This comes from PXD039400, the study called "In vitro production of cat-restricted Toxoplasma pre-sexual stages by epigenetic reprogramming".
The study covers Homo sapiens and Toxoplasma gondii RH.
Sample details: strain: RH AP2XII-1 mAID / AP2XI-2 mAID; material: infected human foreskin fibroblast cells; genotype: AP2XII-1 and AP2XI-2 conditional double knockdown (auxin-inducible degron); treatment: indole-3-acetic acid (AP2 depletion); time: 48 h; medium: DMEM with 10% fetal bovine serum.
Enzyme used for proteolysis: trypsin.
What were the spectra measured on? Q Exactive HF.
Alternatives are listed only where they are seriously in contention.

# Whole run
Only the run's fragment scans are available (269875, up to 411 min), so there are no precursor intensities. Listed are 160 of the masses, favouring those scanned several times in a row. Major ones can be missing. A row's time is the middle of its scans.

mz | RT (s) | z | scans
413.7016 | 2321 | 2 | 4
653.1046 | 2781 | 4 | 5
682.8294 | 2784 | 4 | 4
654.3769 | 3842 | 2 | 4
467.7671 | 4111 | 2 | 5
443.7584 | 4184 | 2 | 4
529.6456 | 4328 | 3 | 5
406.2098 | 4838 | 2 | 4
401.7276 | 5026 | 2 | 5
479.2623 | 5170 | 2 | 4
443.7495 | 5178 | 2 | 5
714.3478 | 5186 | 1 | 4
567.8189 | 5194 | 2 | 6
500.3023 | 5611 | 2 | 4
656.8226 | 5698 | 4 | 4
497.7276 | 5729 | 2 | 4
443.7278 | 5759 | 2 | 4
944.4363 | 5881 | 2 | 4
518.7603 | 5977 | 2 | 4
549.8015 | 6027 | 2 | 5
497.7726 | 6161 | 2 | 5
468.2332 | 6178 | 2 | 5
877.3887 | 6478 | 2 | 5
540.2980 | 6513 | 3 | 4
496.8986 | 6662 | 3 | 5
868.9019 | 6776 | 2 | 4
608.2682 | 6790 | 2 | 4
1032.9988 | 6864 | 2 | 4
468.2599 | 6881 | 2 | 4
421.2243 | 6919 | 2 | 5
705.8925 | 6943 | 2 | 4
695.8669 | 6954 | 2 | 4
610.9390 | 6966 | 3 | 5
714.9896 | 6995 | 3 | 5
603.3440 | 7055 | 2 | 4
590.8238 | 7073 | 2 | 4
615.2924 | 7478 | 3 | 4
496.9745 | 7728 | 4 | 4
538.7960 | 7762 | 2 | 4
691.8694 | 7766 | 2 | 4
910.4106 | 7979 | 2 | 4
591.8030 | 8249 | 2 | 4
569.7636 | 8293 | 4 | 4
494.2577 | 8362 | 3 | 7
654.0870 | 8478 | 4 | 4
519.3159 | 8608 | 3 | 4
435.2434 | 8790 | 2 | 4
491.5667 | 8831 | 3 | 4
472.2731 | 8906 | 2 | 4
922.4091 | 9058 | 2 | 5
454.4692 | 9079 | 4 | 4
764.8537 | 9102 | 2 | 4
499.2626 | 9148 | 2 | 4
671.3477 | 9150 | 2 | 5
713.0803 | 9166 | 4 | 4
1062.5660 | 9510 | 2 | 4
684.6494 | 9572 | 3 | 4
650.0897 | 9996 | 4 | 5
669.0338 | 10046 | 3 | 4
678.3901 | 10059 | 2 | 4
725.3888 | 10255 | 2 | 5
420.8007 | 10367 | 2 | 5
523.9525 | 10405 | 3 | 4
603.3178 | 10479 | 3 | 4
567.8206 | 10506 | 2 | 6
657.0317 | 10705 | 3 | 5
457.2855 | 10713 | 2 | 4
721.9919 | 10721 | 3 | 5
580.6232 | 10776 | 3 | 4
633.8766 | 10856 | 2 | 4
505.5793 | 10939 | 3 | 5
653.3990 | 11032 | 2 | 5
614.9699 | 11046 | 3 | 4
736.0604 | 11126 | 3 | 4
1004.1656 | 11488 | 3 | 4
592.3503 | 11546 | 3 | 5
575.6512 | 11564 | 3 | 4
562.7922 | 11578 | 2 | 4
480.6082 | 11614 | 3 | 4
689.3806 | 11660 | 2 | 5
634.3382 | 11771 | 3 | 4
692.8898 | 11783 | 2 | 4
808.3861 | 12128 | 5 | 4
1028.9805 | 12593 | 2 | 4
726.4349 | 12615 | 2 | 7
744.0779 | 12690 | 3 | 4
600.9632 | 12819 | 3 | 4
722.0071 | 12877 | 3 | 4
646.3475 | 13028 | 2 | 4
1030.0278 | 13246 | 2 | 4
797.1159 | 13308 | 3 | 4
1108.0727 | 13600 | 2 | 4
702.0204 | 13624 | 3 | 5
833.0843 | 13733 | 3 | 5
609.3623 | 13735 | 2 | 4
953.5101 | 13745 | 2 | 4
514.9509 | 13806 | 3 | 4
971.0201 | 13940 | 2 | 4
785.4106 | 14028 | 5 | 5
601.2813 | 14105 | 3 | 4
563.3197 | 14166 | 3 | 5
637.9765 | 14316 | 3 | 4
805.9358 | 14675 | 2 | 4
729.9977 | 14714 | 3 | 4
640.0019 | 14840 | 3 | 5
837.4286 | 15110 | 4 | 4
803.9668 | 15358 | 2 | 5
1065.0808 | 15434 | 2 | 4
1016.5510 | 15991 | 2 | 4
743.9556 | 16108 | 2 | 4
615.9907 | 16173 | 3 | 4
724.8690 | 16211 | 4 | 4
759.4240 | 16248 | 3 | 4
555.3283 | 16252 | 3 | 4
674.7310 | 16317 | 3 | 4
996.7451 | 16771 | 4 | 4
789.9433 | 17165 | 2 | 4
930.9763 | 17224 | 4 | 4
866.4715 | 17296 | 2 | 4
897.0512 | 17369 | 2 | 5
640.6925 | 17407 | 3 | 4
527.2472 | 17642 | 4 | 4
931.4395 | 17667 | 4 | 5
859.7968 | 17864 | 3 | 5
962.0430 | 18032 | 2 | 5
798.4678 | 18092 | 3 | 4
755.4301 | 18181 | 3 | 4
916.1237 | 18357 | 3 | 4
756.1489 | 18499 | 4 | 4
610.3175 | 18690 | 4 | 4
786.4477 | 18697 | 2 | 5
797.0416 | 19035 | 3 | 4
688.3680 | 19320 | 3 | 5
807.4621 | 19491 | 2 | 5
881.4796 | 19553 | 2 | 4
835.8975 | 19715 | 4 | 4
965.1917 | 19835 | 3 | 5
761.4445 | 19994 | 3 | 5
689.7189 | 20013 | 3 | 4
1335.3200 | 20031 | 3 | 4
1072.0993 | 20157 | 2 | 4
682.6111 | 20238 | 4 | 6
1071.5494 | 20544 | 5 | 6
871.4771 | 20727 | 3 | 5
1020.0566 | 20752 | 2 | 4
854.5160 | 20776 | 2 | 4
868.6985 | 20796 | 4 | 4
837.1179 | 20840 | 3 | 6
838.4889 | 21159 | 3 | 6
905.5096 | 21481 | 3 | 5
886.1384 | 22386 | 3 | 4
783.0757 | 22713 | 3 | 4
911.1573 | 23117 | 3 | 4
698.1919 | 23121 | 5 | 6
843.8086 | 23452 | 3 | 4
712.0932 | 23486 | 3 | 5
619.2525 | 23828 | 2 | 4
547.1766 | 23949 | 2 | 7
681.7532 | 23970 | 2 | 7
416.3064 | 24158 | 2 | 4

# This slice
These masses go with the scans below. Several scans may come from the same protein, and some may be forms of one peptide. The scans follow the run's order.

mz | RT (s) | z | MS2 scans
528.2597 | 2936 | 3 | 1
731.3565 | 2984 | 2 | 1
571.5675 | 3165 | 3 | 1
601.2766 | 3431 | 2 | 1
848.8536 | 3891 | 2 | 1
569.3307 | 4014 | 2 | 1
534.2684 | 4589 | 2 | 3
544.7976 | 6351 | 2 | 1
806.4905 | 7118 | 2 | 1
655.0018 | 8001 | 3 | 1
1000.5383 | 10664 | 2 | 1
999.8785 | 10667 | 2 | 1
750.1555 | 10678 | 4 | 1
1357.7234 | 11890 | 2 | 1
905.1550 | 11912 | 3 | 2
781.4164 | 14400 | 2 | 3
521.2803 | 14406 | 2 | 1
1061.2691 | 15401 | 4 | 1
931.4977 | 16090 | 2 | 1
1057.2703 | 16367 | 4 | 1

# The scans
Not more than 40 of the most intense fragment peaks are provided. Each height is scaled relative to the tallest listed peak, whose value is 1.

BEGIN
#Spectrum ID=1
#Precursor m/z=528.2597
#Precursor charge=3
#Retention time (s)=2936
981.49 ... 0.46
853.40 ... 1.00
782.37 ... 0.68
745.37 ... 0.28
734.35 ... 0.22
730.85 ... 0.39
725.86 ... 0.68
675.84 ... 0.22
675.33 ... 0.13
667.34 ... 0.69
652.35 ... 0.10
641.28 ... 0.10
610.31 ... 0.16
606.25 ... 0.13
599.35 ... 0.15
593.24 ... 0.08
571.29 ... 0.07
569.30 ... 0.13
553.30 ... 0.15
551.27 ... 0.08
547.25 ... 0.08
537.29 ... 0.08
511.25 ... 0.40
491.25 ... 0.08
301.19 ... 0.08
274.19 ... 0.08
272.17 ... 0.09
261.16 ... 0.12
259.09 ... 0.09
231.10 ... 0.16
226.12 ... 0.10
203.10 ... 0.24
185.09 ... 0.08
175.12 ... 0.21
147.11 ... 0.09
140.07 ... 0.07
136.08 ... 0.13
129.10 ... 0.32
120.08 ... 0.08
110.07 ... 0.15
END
Top candidate: TEEELKAN[Deamidated]GVSYNK (firm)
Source protein: Dihydrolipoyl dehydrogenase (ldp2, Q1KSF4, Toxoplasma gondii)
Annotated peaks:
129.10: y1-H2O
136.08: imm(Y)
147.11: y1
203.10: a2
231.10: b2
259.09: EE internal
261.16: y2
491.25: y9^2
511.25: y4
610.31: y5
667.34: y6
782.37: y7
853.40: y8

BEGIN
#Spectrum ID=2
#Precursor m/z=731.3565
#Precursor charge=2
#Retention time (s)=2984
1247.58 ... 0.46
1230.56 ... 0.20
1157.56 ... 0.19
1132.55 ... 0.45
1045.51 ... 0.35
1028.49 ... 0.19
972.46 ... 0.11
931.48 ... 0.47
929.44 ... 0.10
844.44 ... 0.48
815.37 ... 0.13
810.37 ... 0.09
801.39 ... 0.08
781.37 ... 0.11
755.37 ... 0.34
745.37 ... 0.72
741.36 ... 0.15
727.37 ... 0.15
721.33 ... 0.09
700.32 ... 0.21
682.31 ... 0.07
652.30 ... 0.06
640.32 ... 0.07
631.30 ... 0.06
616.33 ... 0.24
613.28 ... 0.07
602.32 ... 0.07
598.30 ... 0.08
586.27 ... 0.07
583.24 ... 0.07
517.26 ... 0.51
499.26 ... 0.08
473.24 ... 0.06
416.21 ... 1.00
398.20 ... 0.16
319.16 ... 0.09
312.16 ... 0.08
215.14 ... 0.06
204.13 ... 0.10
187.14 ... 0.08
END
Top candidate: LTDSNSVEVTPN[Deamidated]GK (firm)
Source protein: Dihydrolipoyl dehydrogenase (ldp2, Q1KSF4, Toxoplasma gondii)
Annotated peaks:
187.14: a2
204.13: y2
215.14: b2
312.16: b3-H2O
319.16: y3
398.20: y4-H2O
416.21: y4
499.26: y5-H2O
517.26: y5
616.33: y6
700.32: b7-NH3
727.37: y7-H2O
745.37: y7
844.44: y8
931.48: y9
1028.49: b10-H2O
1045.51: y10
1132.55: y11
1230.56: y12-NH3
1247.58: y12

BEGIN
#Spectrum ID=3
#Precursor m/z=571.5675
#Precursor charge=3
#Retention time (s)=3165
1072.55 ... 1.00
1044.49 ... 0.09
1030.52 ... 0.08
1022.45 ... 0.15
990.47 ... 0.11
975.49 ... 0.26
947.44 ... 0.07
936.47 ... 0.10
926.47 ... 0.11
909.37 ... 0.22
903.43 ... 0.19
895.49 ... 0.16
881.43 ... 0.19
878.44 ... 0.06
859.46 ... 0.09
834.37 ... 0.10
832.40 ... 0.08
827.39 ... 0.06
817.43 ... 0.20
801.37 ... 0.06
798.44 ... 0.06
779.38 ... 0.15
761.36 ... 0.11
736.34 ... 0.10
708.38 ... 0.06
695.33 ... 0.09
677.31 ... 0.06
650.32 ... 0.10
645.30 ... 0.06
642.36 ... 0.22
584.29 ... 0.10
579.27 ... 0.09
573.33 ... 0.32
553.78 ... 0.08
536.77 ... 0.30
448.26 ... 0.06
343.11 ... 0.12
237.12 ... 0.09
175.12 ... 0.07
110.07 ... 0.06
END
Top candidate: EAC[Carbamidomethyl]MAC[Carbamidomethyl]YDKPIHM[Oxidation]A (tentative)
Source protein: Dihydrolipoyl dehydrogenase (ldp2, Q1KSF4, Toxoplasma gondii), if the peptide is right
Annotated peaks:
110.07: imm(H)
343.11: b3-H2O
584.29: y5
926.47: y8-CH4SO
990.47: y8

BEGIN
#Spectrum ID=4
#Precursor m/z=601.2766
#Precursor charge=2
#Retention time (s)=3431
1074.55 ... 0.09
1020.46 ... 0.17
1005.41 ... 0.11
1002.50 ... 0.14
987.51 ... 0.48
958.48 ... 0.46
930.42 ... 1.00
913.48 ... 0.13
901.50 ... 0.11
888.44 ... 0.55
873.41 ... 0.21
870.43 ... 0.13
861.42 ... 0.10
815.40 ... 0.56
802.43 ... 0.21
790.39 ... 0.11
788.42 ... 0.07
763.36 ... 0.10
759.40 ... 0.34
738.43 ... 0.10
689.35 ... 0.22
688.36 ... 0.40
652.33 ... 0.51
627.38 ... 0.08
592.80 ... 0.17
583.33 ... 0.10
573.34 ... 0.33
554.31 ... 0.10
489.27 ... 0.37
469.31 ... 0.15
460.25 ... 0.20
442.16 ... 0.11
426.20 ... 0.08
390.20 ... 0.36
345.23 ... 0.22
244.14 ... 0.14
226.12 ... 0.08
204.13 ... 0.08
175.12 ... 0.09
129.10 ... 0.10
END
Top candidate: N[Deamidated]GVDYYVGEGK (good)
Source protein: Dihydrolipoyl dehydrogenase (ldp2, Q1KSF4, Toxoplasma gondii)
Annotated peaks:
129.10: y1-H2O
204.13: y2
390.20: y4
442.16: DYY internal
489.27: y5
652.33: y6
815.40: y7
930.42: y8

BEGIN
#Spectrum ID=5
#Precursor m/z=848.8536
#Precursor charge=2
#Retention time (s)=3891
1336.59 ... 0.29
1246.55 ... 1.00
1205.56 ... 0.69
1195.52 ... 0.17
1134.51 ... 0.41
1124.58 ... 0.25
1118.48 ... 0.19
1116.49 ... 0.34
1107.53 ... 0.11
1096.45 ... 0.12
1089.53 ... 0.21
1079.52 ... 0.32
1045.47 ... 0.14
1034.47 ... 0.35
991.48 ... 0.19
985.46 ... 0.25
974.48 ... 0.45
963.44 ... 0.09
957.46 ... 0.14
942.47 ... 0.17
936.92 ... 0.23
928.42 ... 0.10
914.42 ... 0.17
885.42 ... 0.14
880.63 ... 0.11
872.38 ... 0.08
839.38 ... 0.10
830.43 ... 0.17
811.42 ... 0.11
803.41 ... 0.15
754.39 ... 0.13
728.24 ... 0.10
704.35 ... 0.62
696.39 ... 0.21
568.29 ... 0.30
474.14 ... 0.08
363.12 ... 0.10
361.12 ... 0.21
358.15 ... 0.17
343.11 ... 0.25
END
Top candidate: EAC[Carbamidomethyl]MAC[Carbamidomethyl]YDKPIHMA (firm)
Source protein: Dihydrolipoyl dehydrogenase (ldp2, Q1KSF4, Toxoplasma gondii)
Annotated peaks:
343.11: b3-H2O
358.15: y3
361.12: b3
363.12: AC[Carbamidomethyl]M internal
474.14: b4-H2O
568.29: y5
696.39: y6
811.42: y7
957.46: y8-NH3
974.48: y8
1116.49: y9-H2O
1134.51: y9
1205.56: y10
1336.59: y11

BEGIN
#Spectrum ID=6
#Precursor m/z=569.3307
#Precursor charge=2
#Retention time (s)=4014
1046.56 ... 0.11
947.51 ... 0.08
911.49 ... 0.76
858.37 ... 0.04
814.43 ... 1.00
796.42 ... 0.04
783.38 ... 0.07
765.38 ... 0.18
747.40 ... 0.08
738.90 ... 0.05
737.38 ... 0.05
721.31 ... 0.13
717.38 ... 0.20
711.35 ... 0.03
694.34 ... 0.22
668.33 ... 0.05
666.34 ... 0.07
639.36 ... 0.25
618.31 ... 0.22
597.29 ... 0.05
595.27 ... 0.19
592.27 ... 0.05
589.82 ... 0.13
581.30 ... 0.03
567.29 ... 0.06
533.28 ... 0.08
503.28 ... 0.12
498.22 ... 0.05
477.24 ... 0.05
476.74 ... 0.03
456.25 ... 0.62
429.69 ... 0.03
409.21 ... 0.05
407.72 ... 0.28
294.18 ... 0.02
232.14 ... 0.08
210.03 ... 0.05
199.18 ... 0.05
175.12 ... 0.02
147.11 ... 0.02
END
Top candidate: LLPPVDGEVAK (firm)
Source protein: Dihydrolipoyl dehydrogenase (ldp2, Q1KSF4, Toxoplasma gondii)
Annotated peaks:
147.11: y1
199.18: a2
294.18: PPV internal
407.72: y8^2
409.21: PPVD internal
456.25: y9^2
498.22: PVDGE internal
503.28: y5
595.27: PPVDGE internal
597.29: PVDGEV internal
618.31: y6
717.38: y7
796.42: y8-H2O
814.43: y8
911.49: y9

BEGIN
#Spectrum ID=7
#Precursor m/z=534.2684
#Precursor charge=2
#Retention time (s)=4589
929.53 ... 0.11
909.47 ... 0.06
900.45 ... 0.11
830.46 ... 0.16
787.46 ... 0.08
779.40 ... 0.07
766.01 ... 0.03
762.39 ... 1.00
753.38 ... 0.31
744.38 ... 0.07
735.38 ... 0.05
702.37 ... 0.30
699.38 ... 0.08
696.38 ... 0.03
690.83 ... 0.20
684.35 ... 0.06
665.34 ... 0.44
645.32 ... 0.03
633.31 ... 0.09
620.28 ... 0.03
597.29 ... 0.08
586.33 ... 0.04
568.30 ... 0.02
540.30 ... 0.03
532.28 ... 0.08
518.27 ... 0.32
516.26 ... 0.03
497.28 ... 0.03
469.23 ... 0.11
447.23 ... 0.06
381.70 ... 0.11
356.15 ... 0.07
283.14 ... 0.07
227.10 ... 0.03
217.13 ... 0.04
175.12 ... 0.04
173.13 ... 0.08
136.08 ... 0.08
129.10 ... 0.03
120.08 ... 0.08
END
Top candidate: GTFPFAANSR (firm)
Source protein: Dihydrolipoyl dehydrogenase (ldp2, Q1KSF4, Toxoplasma gondii)
Annotated peaks:
120.08: imm(F)
175.12: y1
381.70: y7^2
447.23: y4
518.27: y5
665.34: y6
744.38: y7-H2O
762.39: y7
909.47: y8

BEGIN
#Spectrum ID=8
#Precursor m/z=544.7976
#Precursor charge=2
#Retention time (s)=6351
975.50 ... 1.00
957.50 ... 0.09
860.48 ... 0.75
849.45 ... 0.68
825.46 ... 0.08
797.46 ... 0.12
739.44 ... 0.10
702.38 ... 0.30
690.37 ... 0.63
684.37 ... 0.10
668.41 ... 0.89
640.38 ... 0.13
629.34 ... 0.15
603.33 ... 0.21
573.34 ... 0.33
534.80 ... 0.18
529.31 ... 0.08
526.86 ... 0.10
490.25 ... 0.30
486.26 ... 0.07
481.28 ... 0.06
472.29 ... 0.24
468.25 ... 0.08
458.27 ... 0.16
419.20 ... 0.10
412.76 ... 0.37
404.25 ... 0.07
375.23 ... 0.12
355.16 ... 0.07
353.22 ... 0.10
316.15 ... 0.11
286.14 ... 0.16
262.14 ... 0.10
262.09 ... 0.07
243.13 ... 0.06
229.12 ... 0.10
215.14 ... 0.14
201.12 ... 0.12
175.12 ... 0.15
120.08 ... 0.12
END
Top candidate: IDGLSIDIDK (firm)
Source protein: Dihydrolipoyl dehydrogenase (ldp2, Q1KSF4, Toxoplasma gondii)
Annotated peaks:
201.12: a2
229.12: b2
262.14: y2
286.14: b3
316.15: SID internal
375.23: y3
468.25: b5-H2O
486.26: b5
490.25: y4
603.33: y5
690.37: y6
860.48: y8
957.50: y9-H2O
975.50: y9

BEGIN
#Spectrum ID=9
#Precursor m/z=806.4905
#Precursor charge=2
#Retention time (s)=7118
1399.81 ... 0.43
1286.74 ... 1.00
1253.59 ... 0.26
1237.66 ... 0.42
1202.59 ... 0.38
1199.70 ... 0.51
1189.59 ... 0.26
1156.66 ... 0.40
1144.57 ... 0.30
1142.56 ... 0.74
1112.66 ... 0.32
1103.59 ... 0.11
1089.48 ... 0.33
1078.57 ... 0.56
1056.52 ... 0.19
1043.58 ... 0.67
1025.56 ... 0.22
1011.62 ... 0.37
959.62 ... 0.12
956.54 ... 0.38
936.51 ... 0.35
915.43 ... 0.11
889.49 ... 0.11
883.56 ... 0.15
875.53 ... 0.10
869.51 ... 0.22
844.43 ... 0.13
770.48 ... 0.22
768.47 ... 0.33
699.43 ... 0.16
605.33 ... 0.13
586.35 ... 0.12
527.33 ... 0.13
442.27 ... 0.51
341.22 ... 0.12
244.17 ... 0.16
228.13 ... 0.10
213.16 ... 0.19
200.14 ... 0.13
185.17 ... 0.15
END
Top candidate: VIISSTGALALDKVPK (firm)
Source protein: Dihydrolipoyl dehydrogenase (ldp2, Q1KSF4, Toxoplasma gondii)
Annotated peaks:
185.17: a2
213.16: b2
244.17: y2
586.35: y5
699.43: y6
770.48: y7
883.56: y8
1011.62: y10
1112.66: y11
1199.70: y12
1286.74: y13
1399.81: y14

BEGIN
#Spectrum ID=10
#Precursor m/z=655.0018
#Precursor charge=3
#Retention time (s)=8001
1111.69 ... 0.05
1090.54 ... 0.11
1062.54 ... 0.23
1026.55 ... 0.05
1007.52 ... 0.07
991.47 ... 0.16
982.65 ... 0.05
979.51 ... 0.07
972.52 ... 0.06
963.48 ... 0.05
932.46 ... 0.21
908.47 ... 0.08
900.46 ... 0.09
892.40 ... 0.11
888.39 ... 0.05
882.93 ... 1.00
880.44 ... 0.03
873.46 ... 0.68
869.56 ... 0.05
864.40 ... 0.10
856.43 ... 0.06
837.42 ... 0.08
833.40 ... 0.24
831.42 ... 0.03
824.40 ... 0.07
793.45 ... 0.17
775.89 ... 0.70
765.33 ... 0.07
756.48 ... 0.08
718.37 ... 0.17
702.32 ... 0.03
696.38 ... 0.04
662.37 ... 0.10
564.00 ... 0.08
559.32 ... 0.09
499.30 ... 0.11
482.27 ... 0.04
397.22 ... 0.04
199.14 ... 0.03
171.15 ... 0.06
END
Top candidate: VVVDDRFC[Carbamidomethyl]VPNYPNIR (firm)
Source protein: Dihydrolipoyl dehydrogenase (ldp2, Q1KSF4, Toxoplasma gondii)
Annotated peaks:
171.15: a2
199.14: b2
482.27: y4-NH3
499.30: y4
662.37: y5
718.37: y11^2
775.89: y12^2
833.40: y13^2
856.43: y7-NH3
873.46: y7
882.93: y14^2
932.46: y15^2
963.48: a8
991.47: b8
1062.54: a9
1090.54: b9

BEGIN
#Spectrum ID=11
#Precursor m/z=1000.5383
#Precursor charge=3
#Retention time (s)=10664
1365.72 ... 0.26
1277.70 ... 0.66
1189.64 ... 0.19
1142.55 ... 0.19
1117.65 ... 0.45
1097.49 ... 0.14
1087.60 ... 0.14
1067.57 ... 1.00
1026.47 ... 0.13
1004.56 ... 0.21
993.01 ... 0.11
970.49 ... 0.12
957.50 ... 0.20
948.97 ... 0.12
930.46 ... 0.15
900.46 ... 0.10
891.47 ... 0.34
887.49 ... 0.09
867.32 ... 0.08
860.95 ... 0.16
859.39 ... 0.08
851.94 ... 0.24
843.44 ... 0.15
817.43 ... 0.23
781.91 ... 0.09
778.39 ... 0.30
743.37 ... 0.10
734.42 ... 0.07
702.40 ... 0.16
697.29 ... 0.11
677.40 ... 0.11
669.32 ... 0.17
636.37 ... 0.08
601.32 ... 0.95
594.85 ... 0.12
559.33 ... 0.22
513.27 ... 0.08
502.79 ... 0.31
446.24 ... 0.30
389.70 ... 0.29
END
Top candidate: QRLDAGHIILATGSEASPLPGNVVPIDEK at M+2 (good)
Source protein: Dihydrolipoyl dehydrogenase (ldp2, Q1KSF4, Toxoplasma gondii)
Annotated peaks:
389.70: b7^2
446.24: b8^2
502.79: b9^2
513.27: b4
559.33: b10^2
594.85: b11^2
601.32: y5
636.37: b12-H2O^2
778.39: b7
781.91: b15^2
817.43: b16^2
851.94: b17-H2O^2
860.95: b17^2
891.47: b8
900.46: b18-H2O^2
957.50: b19-NH3^2
1004.56: b9
1067.57: y10
1117.65: b10
1277.70: y12

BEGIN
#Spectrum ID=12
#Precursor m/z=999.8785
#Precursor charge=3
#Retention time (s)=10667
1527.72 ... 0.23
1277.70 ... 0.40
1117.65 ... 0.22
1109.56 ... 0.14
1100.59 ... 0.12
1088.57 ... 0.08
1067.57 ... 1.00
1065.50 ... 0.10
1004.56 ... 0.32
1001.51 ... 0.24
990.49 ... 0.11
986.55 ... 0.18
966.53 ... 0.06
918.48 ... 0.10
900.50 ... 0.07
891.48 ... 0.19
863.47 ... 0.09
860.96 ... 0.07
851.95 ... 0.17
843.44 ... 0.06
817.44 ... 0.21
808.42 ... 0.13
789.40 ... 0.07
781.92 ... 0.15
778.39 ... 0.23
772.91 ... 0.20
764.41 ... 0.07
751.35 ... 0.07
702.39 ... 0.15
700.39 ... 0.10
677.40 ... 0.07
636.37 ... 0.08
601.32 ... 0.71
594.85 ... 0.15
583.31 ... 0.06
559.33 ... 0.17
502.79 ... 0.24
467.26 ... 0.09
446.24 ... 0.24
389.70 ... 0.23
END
Top candidate: QRLDAGHIILATGSEASPLPGNVVPIDEK (good)
Source protein: Dihydrolipoyl dehydrogenase (ldp2, Q1KSF4, Toxoplasma gondii)
Annotated peaks:
389.70: b7^2
446.24: b8^2
467.26: PGNVV internal
502.79: b9^2
559.33: b10^2
583.31: y5-H2O
594.85: b11^2
601.32: y5
636.37: b12-H2O^2
700.39: y6
772.91: b15-H2O^2
778.39: b7
781.92: b15^2
817.44: b16^2
851.95: b17-H2O^2
860.96: b17^2
891.48: b8
986.55: b9-H2O
1004.56: b9
1067.57: y10
1117.65: b10
1277.70: y12

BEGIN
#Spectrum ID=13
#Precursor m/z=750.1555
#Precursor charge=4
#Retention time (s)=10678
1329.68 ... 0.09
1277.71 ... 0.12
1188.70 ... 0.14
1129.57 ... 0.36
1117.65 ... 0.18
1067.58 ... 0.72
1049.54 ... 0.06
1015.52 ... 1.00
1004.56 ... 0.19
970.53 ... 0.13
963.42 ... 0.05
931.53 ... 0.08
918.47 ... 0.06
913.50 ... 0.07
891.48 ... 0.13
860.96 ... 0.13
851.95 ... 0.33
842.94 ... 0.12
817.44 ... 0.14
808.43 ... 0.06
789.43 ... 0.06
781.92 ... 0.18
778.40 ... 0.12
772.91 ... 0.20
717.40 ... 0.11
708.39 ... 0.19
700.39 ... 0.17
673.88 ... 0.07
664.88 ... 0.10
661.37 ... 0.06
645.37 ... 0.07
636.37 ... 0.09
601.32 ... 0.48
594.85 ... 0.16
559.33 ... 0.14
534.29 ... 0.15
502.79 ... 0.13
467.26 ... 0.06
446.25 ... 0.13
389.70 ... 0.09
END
The same neutral mass as scan 12, in a different charge state and at about the same time. Shared peaks include that scan's b11^2, b15^2, b16^2, b17^2, y5, y6, y10 and y12.
Top candidate: QRLDAGHIILATGSEASPLPGNVVPIDEK (firm)
Source protein: Dihydrolipoyl dehydrogenase (ldp2, Q1KSF4, Toxoplasma gondii)
Annotated peaks:
389.70: b7^2
446.25: b8^2
467.26: PGNVV internal
502.79: b9^2
534.29: y10^2
559.33: b10^2
594.85: b11^2
601.32: y5
636.37: b12-H2O^2
645.37: b12^2
664.88: b13-H2O^2
673.88: b13^2
700.39: y6
708.39: b14-H2O^2
717.40: b14^2
772.91: b15-H2O^2
778.40: b7
781.92: b15^2
808.43: b16-H2O^2
817.44: b16^2
851.95: b17-H2O^2
860.96: b17^2
891.48: b8
913.50: y8
970.53: y9
1004.56: b9
1067.58: y10
1117.65: b10
1188.70: b11
1277.71: y12

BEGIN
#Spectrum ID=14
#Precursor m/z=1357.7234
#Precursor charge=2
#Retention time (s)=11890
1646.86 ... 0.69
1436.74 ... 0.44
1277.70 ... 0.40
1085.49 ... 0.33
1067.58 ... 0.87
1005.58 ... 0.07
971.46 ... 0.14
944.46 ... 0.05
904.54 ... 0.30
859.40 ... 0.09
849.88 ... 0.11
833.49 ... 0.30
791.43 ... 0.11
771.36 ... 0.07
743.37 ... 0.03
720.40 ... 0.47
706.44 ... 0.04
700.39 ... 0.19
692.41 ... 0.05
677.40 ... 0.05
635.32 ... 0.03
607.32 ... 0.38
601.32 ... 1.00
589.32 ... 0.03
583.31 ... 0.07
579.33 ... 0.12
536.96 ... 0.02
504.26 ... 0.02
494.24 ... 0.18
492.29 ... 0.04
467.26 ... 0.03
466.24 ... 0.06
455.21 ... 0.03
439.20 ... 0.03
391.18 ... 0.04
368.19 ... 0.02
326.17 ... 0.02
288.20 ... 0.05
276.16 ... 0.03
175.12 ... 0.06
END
Top candidate: LDAGHIILATGSEASPLPGNVVPIDEK at M+1 (firm)
Source protein: Dihydrolipoyl dehydrogenase (ldp2, Q1KSF4, Toxoplasma gondii)
Annotated peaks:
276.16: y2
326.17: PID internal
368.19: PGNV internal
391.18: y3
455.21: PIDE internal
466.24: a5
467.26: PGNVV internal
494.24: b5
504.26: y4
579.33: a6
583.31: y5-H2O
589.32: b6-H2O
601.32: y5
607.32: b6
692.41: a7
700.39: y6
720.40: b7
833.49: b8
904.54: b9
1005.58: b10
1067.58: y10
1277.70: y12
1436.74: b15

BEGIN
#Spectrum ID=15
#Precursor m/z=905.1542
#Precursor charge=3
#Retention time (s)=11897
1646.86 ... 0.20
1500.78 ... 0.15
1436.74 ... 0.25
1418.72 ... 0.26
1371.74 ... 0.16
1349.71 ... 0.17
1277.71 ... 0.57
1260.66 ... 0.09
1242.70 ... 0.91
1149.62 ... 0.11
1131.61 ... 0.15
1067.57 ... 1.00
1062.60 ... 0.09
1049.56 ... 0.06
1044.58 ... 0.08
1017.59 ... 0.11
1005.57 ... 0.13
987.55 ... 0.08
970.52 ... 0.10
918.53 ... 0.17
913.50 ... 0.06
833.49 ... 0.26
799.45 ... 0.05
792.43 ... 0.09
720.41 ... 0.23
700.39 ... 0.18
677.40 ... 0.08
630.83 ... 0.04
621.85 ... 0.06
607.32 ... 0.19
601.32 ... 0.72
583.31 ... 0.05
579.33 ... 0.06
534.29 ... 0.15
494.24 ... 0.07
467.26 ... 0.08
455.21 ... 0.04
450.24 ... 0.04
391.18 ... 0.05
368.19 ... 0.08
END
Relative to scan 13, the neutral mass is about 284.15 Da lighter. The peaks in common include scan 13's y5, y6, y8, y9, y10, y10^2 and y12. Shifted by that mass: that scan's b7 to 494.24 (b5 here), b8 to 607.32 (b6 here), b9 to 720.41 (b7 here), b10 to 833.49 (b8 here).
Top candidate: LDAGHIILATGSEASPLPGNVVPIDEK (firm)
Source protein: Dihydrolipoyl dehydrogenase (ldp2, Q1KSF4, Toxoplasma gondii)
Annotated peaks:
368.19: PGNV internal
391.18: y3
455.21: PIDE internal
467.26: PGNVV internal
494.24: b5
534.29: y10^2
579.33: a6
583.31: y5-H2O
601.32: y5
607.32: b6
630.83: b13-H2O^2
700.39: y6
720.41: b7
799.45: y7
833.49: b8
913.50: y8
970.52: y9
987.55: b10-H2O
1005.57: b10
1044.58: b11-H2O
1049.56: y10-H2O
1062.60: b11
1067.57: y10
1131.61: b12-H2O
1149.62: b12
1260.66: b13-H2O
1277.71: y12
1349.71: b14
1418.72: b15-H2O
1436.74: b15

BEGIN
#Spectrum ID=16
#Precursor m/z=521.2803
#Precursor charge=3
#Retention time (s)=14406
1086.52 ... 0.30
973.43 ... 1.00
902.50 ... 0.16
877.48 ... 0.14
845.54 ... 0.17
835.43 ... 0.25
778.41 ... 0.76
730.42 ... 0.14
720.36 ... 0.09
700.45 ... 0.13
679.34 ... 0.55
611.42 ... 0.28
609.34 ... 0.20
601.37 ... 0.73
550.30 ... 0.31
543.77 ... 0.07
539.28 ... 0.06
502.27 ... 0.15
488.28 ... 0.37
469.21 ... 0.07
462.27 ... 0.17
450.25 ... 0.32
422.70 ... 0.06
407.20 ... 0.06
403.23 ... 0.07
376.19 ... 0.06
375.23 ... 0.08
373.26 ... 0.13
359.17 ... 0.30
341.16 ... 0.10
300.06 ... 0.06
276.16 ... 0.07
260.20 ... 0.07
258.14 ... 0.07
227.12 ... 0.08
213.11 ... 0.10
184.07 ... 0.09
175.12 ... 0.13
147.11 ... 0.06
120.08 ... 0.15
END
Top candidate: NLGAEVTVVEFLDR (good)
Source protein: Dihydrolipoyl dehydrogenase (ldp2, Q1KSF4, Toxoplasma gondii)
Annotated peaks:
120.08: imm(F)
175.12: y1
376.19: VEF internal
403.23: y3
550.30: y4
679.34: y5
778.41: y6
877.48: y7

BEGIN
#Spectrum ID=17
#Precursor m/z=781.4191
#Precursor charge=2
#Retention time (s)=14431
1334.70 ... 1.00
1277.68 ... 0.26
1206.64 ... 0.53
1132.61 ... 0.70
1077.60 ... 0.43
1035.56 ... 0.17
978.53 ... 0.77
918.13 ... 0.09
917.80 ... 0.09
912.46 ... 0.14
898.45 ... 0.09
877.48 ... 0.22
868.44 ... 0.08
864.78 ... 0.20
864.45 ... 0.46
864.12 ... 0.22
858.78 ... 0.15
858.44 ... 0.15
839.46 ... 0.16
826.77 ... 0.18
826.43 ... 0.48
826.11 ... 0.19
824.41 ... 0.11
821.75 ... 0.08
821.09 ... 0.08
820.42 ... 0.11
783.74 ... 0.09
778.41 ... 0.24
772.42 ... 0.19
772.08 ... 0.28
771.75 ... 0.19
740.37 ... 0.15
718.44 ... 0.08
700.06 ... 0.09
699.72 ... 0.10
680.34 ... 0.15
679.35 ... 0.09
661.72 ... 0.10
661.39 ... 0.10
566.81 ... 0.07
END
Same neutral mass as scan 16, at another charge and at about the same time. Recurring here: scan 16's y5, y6 and y7.
Top candidate: NLGAEVTVVEFLDR (firm)
Source protein: Dihydrolipoyl dehydrogenase (ldp2, Q1KSF4, Toxoplasma gondii)
Annotated peaks:
679.35: y5
778.41: y6
877.48: y7
978.53: y8
1077.60: y9
1206.64: y10
1277.68: y11
1334.70: y12

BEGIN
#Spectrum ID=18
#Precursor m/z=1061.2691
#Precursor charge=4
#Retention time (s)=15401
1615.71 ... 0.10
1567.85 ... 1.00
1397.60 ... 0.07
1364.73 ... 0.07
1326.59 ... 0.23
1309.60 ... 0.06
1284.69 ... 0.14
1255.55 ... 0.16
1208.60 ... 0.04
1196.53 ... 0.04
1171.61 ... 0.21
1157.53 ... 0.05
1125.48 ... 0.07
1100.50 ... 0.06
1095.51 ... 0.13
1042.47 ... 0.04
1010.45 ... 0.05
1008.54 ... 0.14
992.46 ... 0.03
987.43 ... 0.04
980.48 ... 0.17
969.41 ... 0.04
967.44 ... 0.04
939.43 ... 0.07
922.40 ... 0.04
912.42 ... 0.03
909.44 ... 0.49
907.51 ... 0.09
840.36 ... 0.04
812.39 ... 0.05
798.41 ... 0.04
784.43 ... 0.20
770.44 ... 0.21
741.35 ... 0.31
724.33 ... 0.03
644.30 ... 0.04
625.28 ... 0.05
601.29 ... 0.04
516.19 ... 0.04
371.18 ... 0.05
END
Top candidate: AEEEGIAC[Carbamidomethyl]VEM[Oxidation]IAGVGEGHVNYETIPSVIYTHPEIAGVGK (tentative)
Source protein: Dihydrolipoyl dehydrogenase (ldp2, Q1KSF4, Toxoplasma gondii), if the peptide is right
Annotated peaks:
516.19: b5
770.44: y8
784.43: y15^2
907.51: y9
969.41: b19-H2O^2
1008.54: y10
1157.53: b22-H2O^2
1171.61: y11
1284.69: y12
1567.85: y15

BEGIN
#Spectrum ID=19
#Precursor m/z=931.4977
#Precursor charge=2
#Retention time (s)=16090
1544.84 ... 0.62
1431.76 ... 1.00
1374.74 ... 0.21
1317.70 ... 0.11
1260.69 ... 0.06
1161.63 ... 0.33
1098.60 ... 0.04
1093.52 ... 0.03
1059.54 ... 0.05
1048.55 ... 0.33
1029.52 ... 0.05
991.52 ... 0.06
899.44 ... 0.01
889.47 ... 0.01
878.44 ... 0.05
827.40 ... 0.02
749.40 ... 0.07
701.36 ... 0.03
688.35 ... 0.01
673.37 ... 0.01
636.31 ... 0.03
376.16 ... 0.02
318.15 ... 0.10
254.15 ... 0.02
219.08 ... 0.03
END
Top candidate: M[Oxidation]AVIGGGVIGLELGSVW[Dioxidation]R (good)
Source protein: Dihydrolipoyl dehydrogenase (ldp2, Q1KSF4, Toxoplasma gondii)
Annotated peaks:
219.08: b2
254.15: b3-CH4SO
318.15: b3
376.16: y2-NH3
636.31: y5
673.37: a8
701.36: b8
749.40: y6
878.44: y7
991.52: y8
1048.55: y9
1161.63: y10
1260.69: y11
1317.70: y12
1374.74: y13
1431.76: y14
1544.84: y15

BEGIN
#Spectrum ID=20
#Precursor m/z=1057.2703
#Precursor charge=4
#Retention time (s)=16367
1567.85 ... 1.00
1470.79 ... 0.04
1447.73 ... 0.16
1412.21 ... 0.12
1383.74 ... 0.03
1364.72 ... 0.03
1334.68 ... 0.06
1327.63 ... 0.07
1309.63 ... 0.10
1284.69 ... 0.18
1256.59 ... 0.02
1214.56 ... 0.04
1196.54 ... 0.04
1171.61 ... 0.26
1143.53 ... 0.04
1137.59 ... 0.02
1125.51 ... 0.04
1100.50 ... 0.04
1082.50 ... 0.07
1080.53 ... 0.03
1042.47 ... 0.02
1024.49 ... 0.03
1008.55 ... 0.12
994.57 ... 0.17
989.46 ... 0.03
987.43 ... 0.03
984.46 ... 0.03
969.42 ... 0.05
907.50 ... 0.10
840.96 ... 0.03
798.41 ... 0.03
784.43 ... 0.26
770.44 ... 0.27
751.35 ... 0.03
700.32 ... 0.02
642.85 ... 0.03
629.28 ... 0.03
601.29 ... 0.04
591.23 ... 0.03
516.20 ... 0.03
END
Top candidate: AEEEGIAC[Carbamidomethyl]VEMIAGVGEGHVNYETIPSVIYTHPEIAGVGK (good)
Source protein: Dihydrolipoyl dehydrogenase (ldp2, Q1KSF4, Toxoplasma gondii)
Annotated peaks:
516.20: b5
601.29: a6
629.28: b6
642.85: y12^2
700.32: b7
770.44: y8
784.43: y15^2
840.96: y16^2
907.50: y9
1008.55: y10
1171.61: y11
1284.69: y12
1383.74: y13
1412.21: y27^2
1447.73: y28^2
1470.79: y14
1567.85: y15

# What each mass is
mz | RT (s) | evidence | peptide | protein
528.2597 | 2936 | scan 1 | TEEELKAN[Deamidated]GVSYNK | ldp2
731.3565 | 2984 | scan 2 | LTDSNSVEVTPN[Deamidated]GK | ldp2
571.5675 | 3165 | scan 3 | EAC[Carbamidomethyl]MAC[Carbamidomethyl]YDKPIHM[Oxidation]A (uncertain) | ldp2, if the peptide is right
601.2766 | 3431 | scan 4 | N[Deamidated]GVDYYVGEGK | ldp2
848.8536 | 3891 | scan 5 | EAC[Carbamidomethyl]MAC[Carbamidomethyl]YDKPIHMA | ldp2
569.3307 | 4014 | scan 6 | LLPPVDGEVAK | ldp2
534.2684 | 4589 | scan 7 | GTFPFAANSR | ldp2
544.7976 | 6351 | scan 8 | IDGLSIDIDK | ldp2
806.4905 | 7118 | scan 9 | VIISSTGALALDKVPK | ldp2
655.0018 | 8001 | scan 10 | VVVDDRFC[Carbamidomethyl]VPNYPNIR | ldp2
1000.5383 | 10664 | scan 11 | QRLDAGHIILATGSEASPLPGNVVPIDEK at M+2 | ldp2
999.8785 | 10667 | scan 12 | QRLDAGHIILATGSEASPLPGNVVPIDEK | ldp2
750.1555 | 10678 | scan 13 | QRLDAGHIILATGSEASPLPGNVVPIDEK | ldp2
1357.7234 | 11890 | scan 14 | LDAGHIILATGSEASPLPGNVVPIDEK at M+1 | ldp2
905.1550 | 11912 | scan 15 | LDAGHIILATGSEASPLPGNVVPIDEK | ldp2
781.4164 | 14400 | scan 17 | NLGAEVTVVEFLDR | ldp2
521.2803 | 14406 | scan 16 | NLGAEVTVVEFLDR | ldp2
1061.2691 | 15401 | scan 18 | AEEEGIAC[Carbamidomethyl]VEM[Oxidation]IAGVGEGHVNYETIPSVIYTHPEIAGVGK (uncertain) | ldp2, if the peptide is right
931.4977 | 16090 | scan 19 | M[Oxidation]AVIGGGVIGLELGSVW[Dioxidation]R | ldp2
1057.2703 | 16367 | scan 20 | AEEEGIAC[Carbamidomethyl]VEMIAGVGEGHVNYETIPSVIYTHPEIAGVGK | ldp2

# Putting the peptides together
- Scans 1, 2, 4, 5, 6, 7, 8, 9, 10, 11, 12, 13, 14, 15, 16, 17, 19 and 20: 14 peptides of Dihydrolipoyl dehydrogenase (ldp2, Q1KSF4, Toxoplasma gondii). These scans cover residues 120-129, 152-176, 180-224, 226-268, 345-360, 375-438 and 506-519 of its 519 residues. Scans 3 and 18 may belong here too.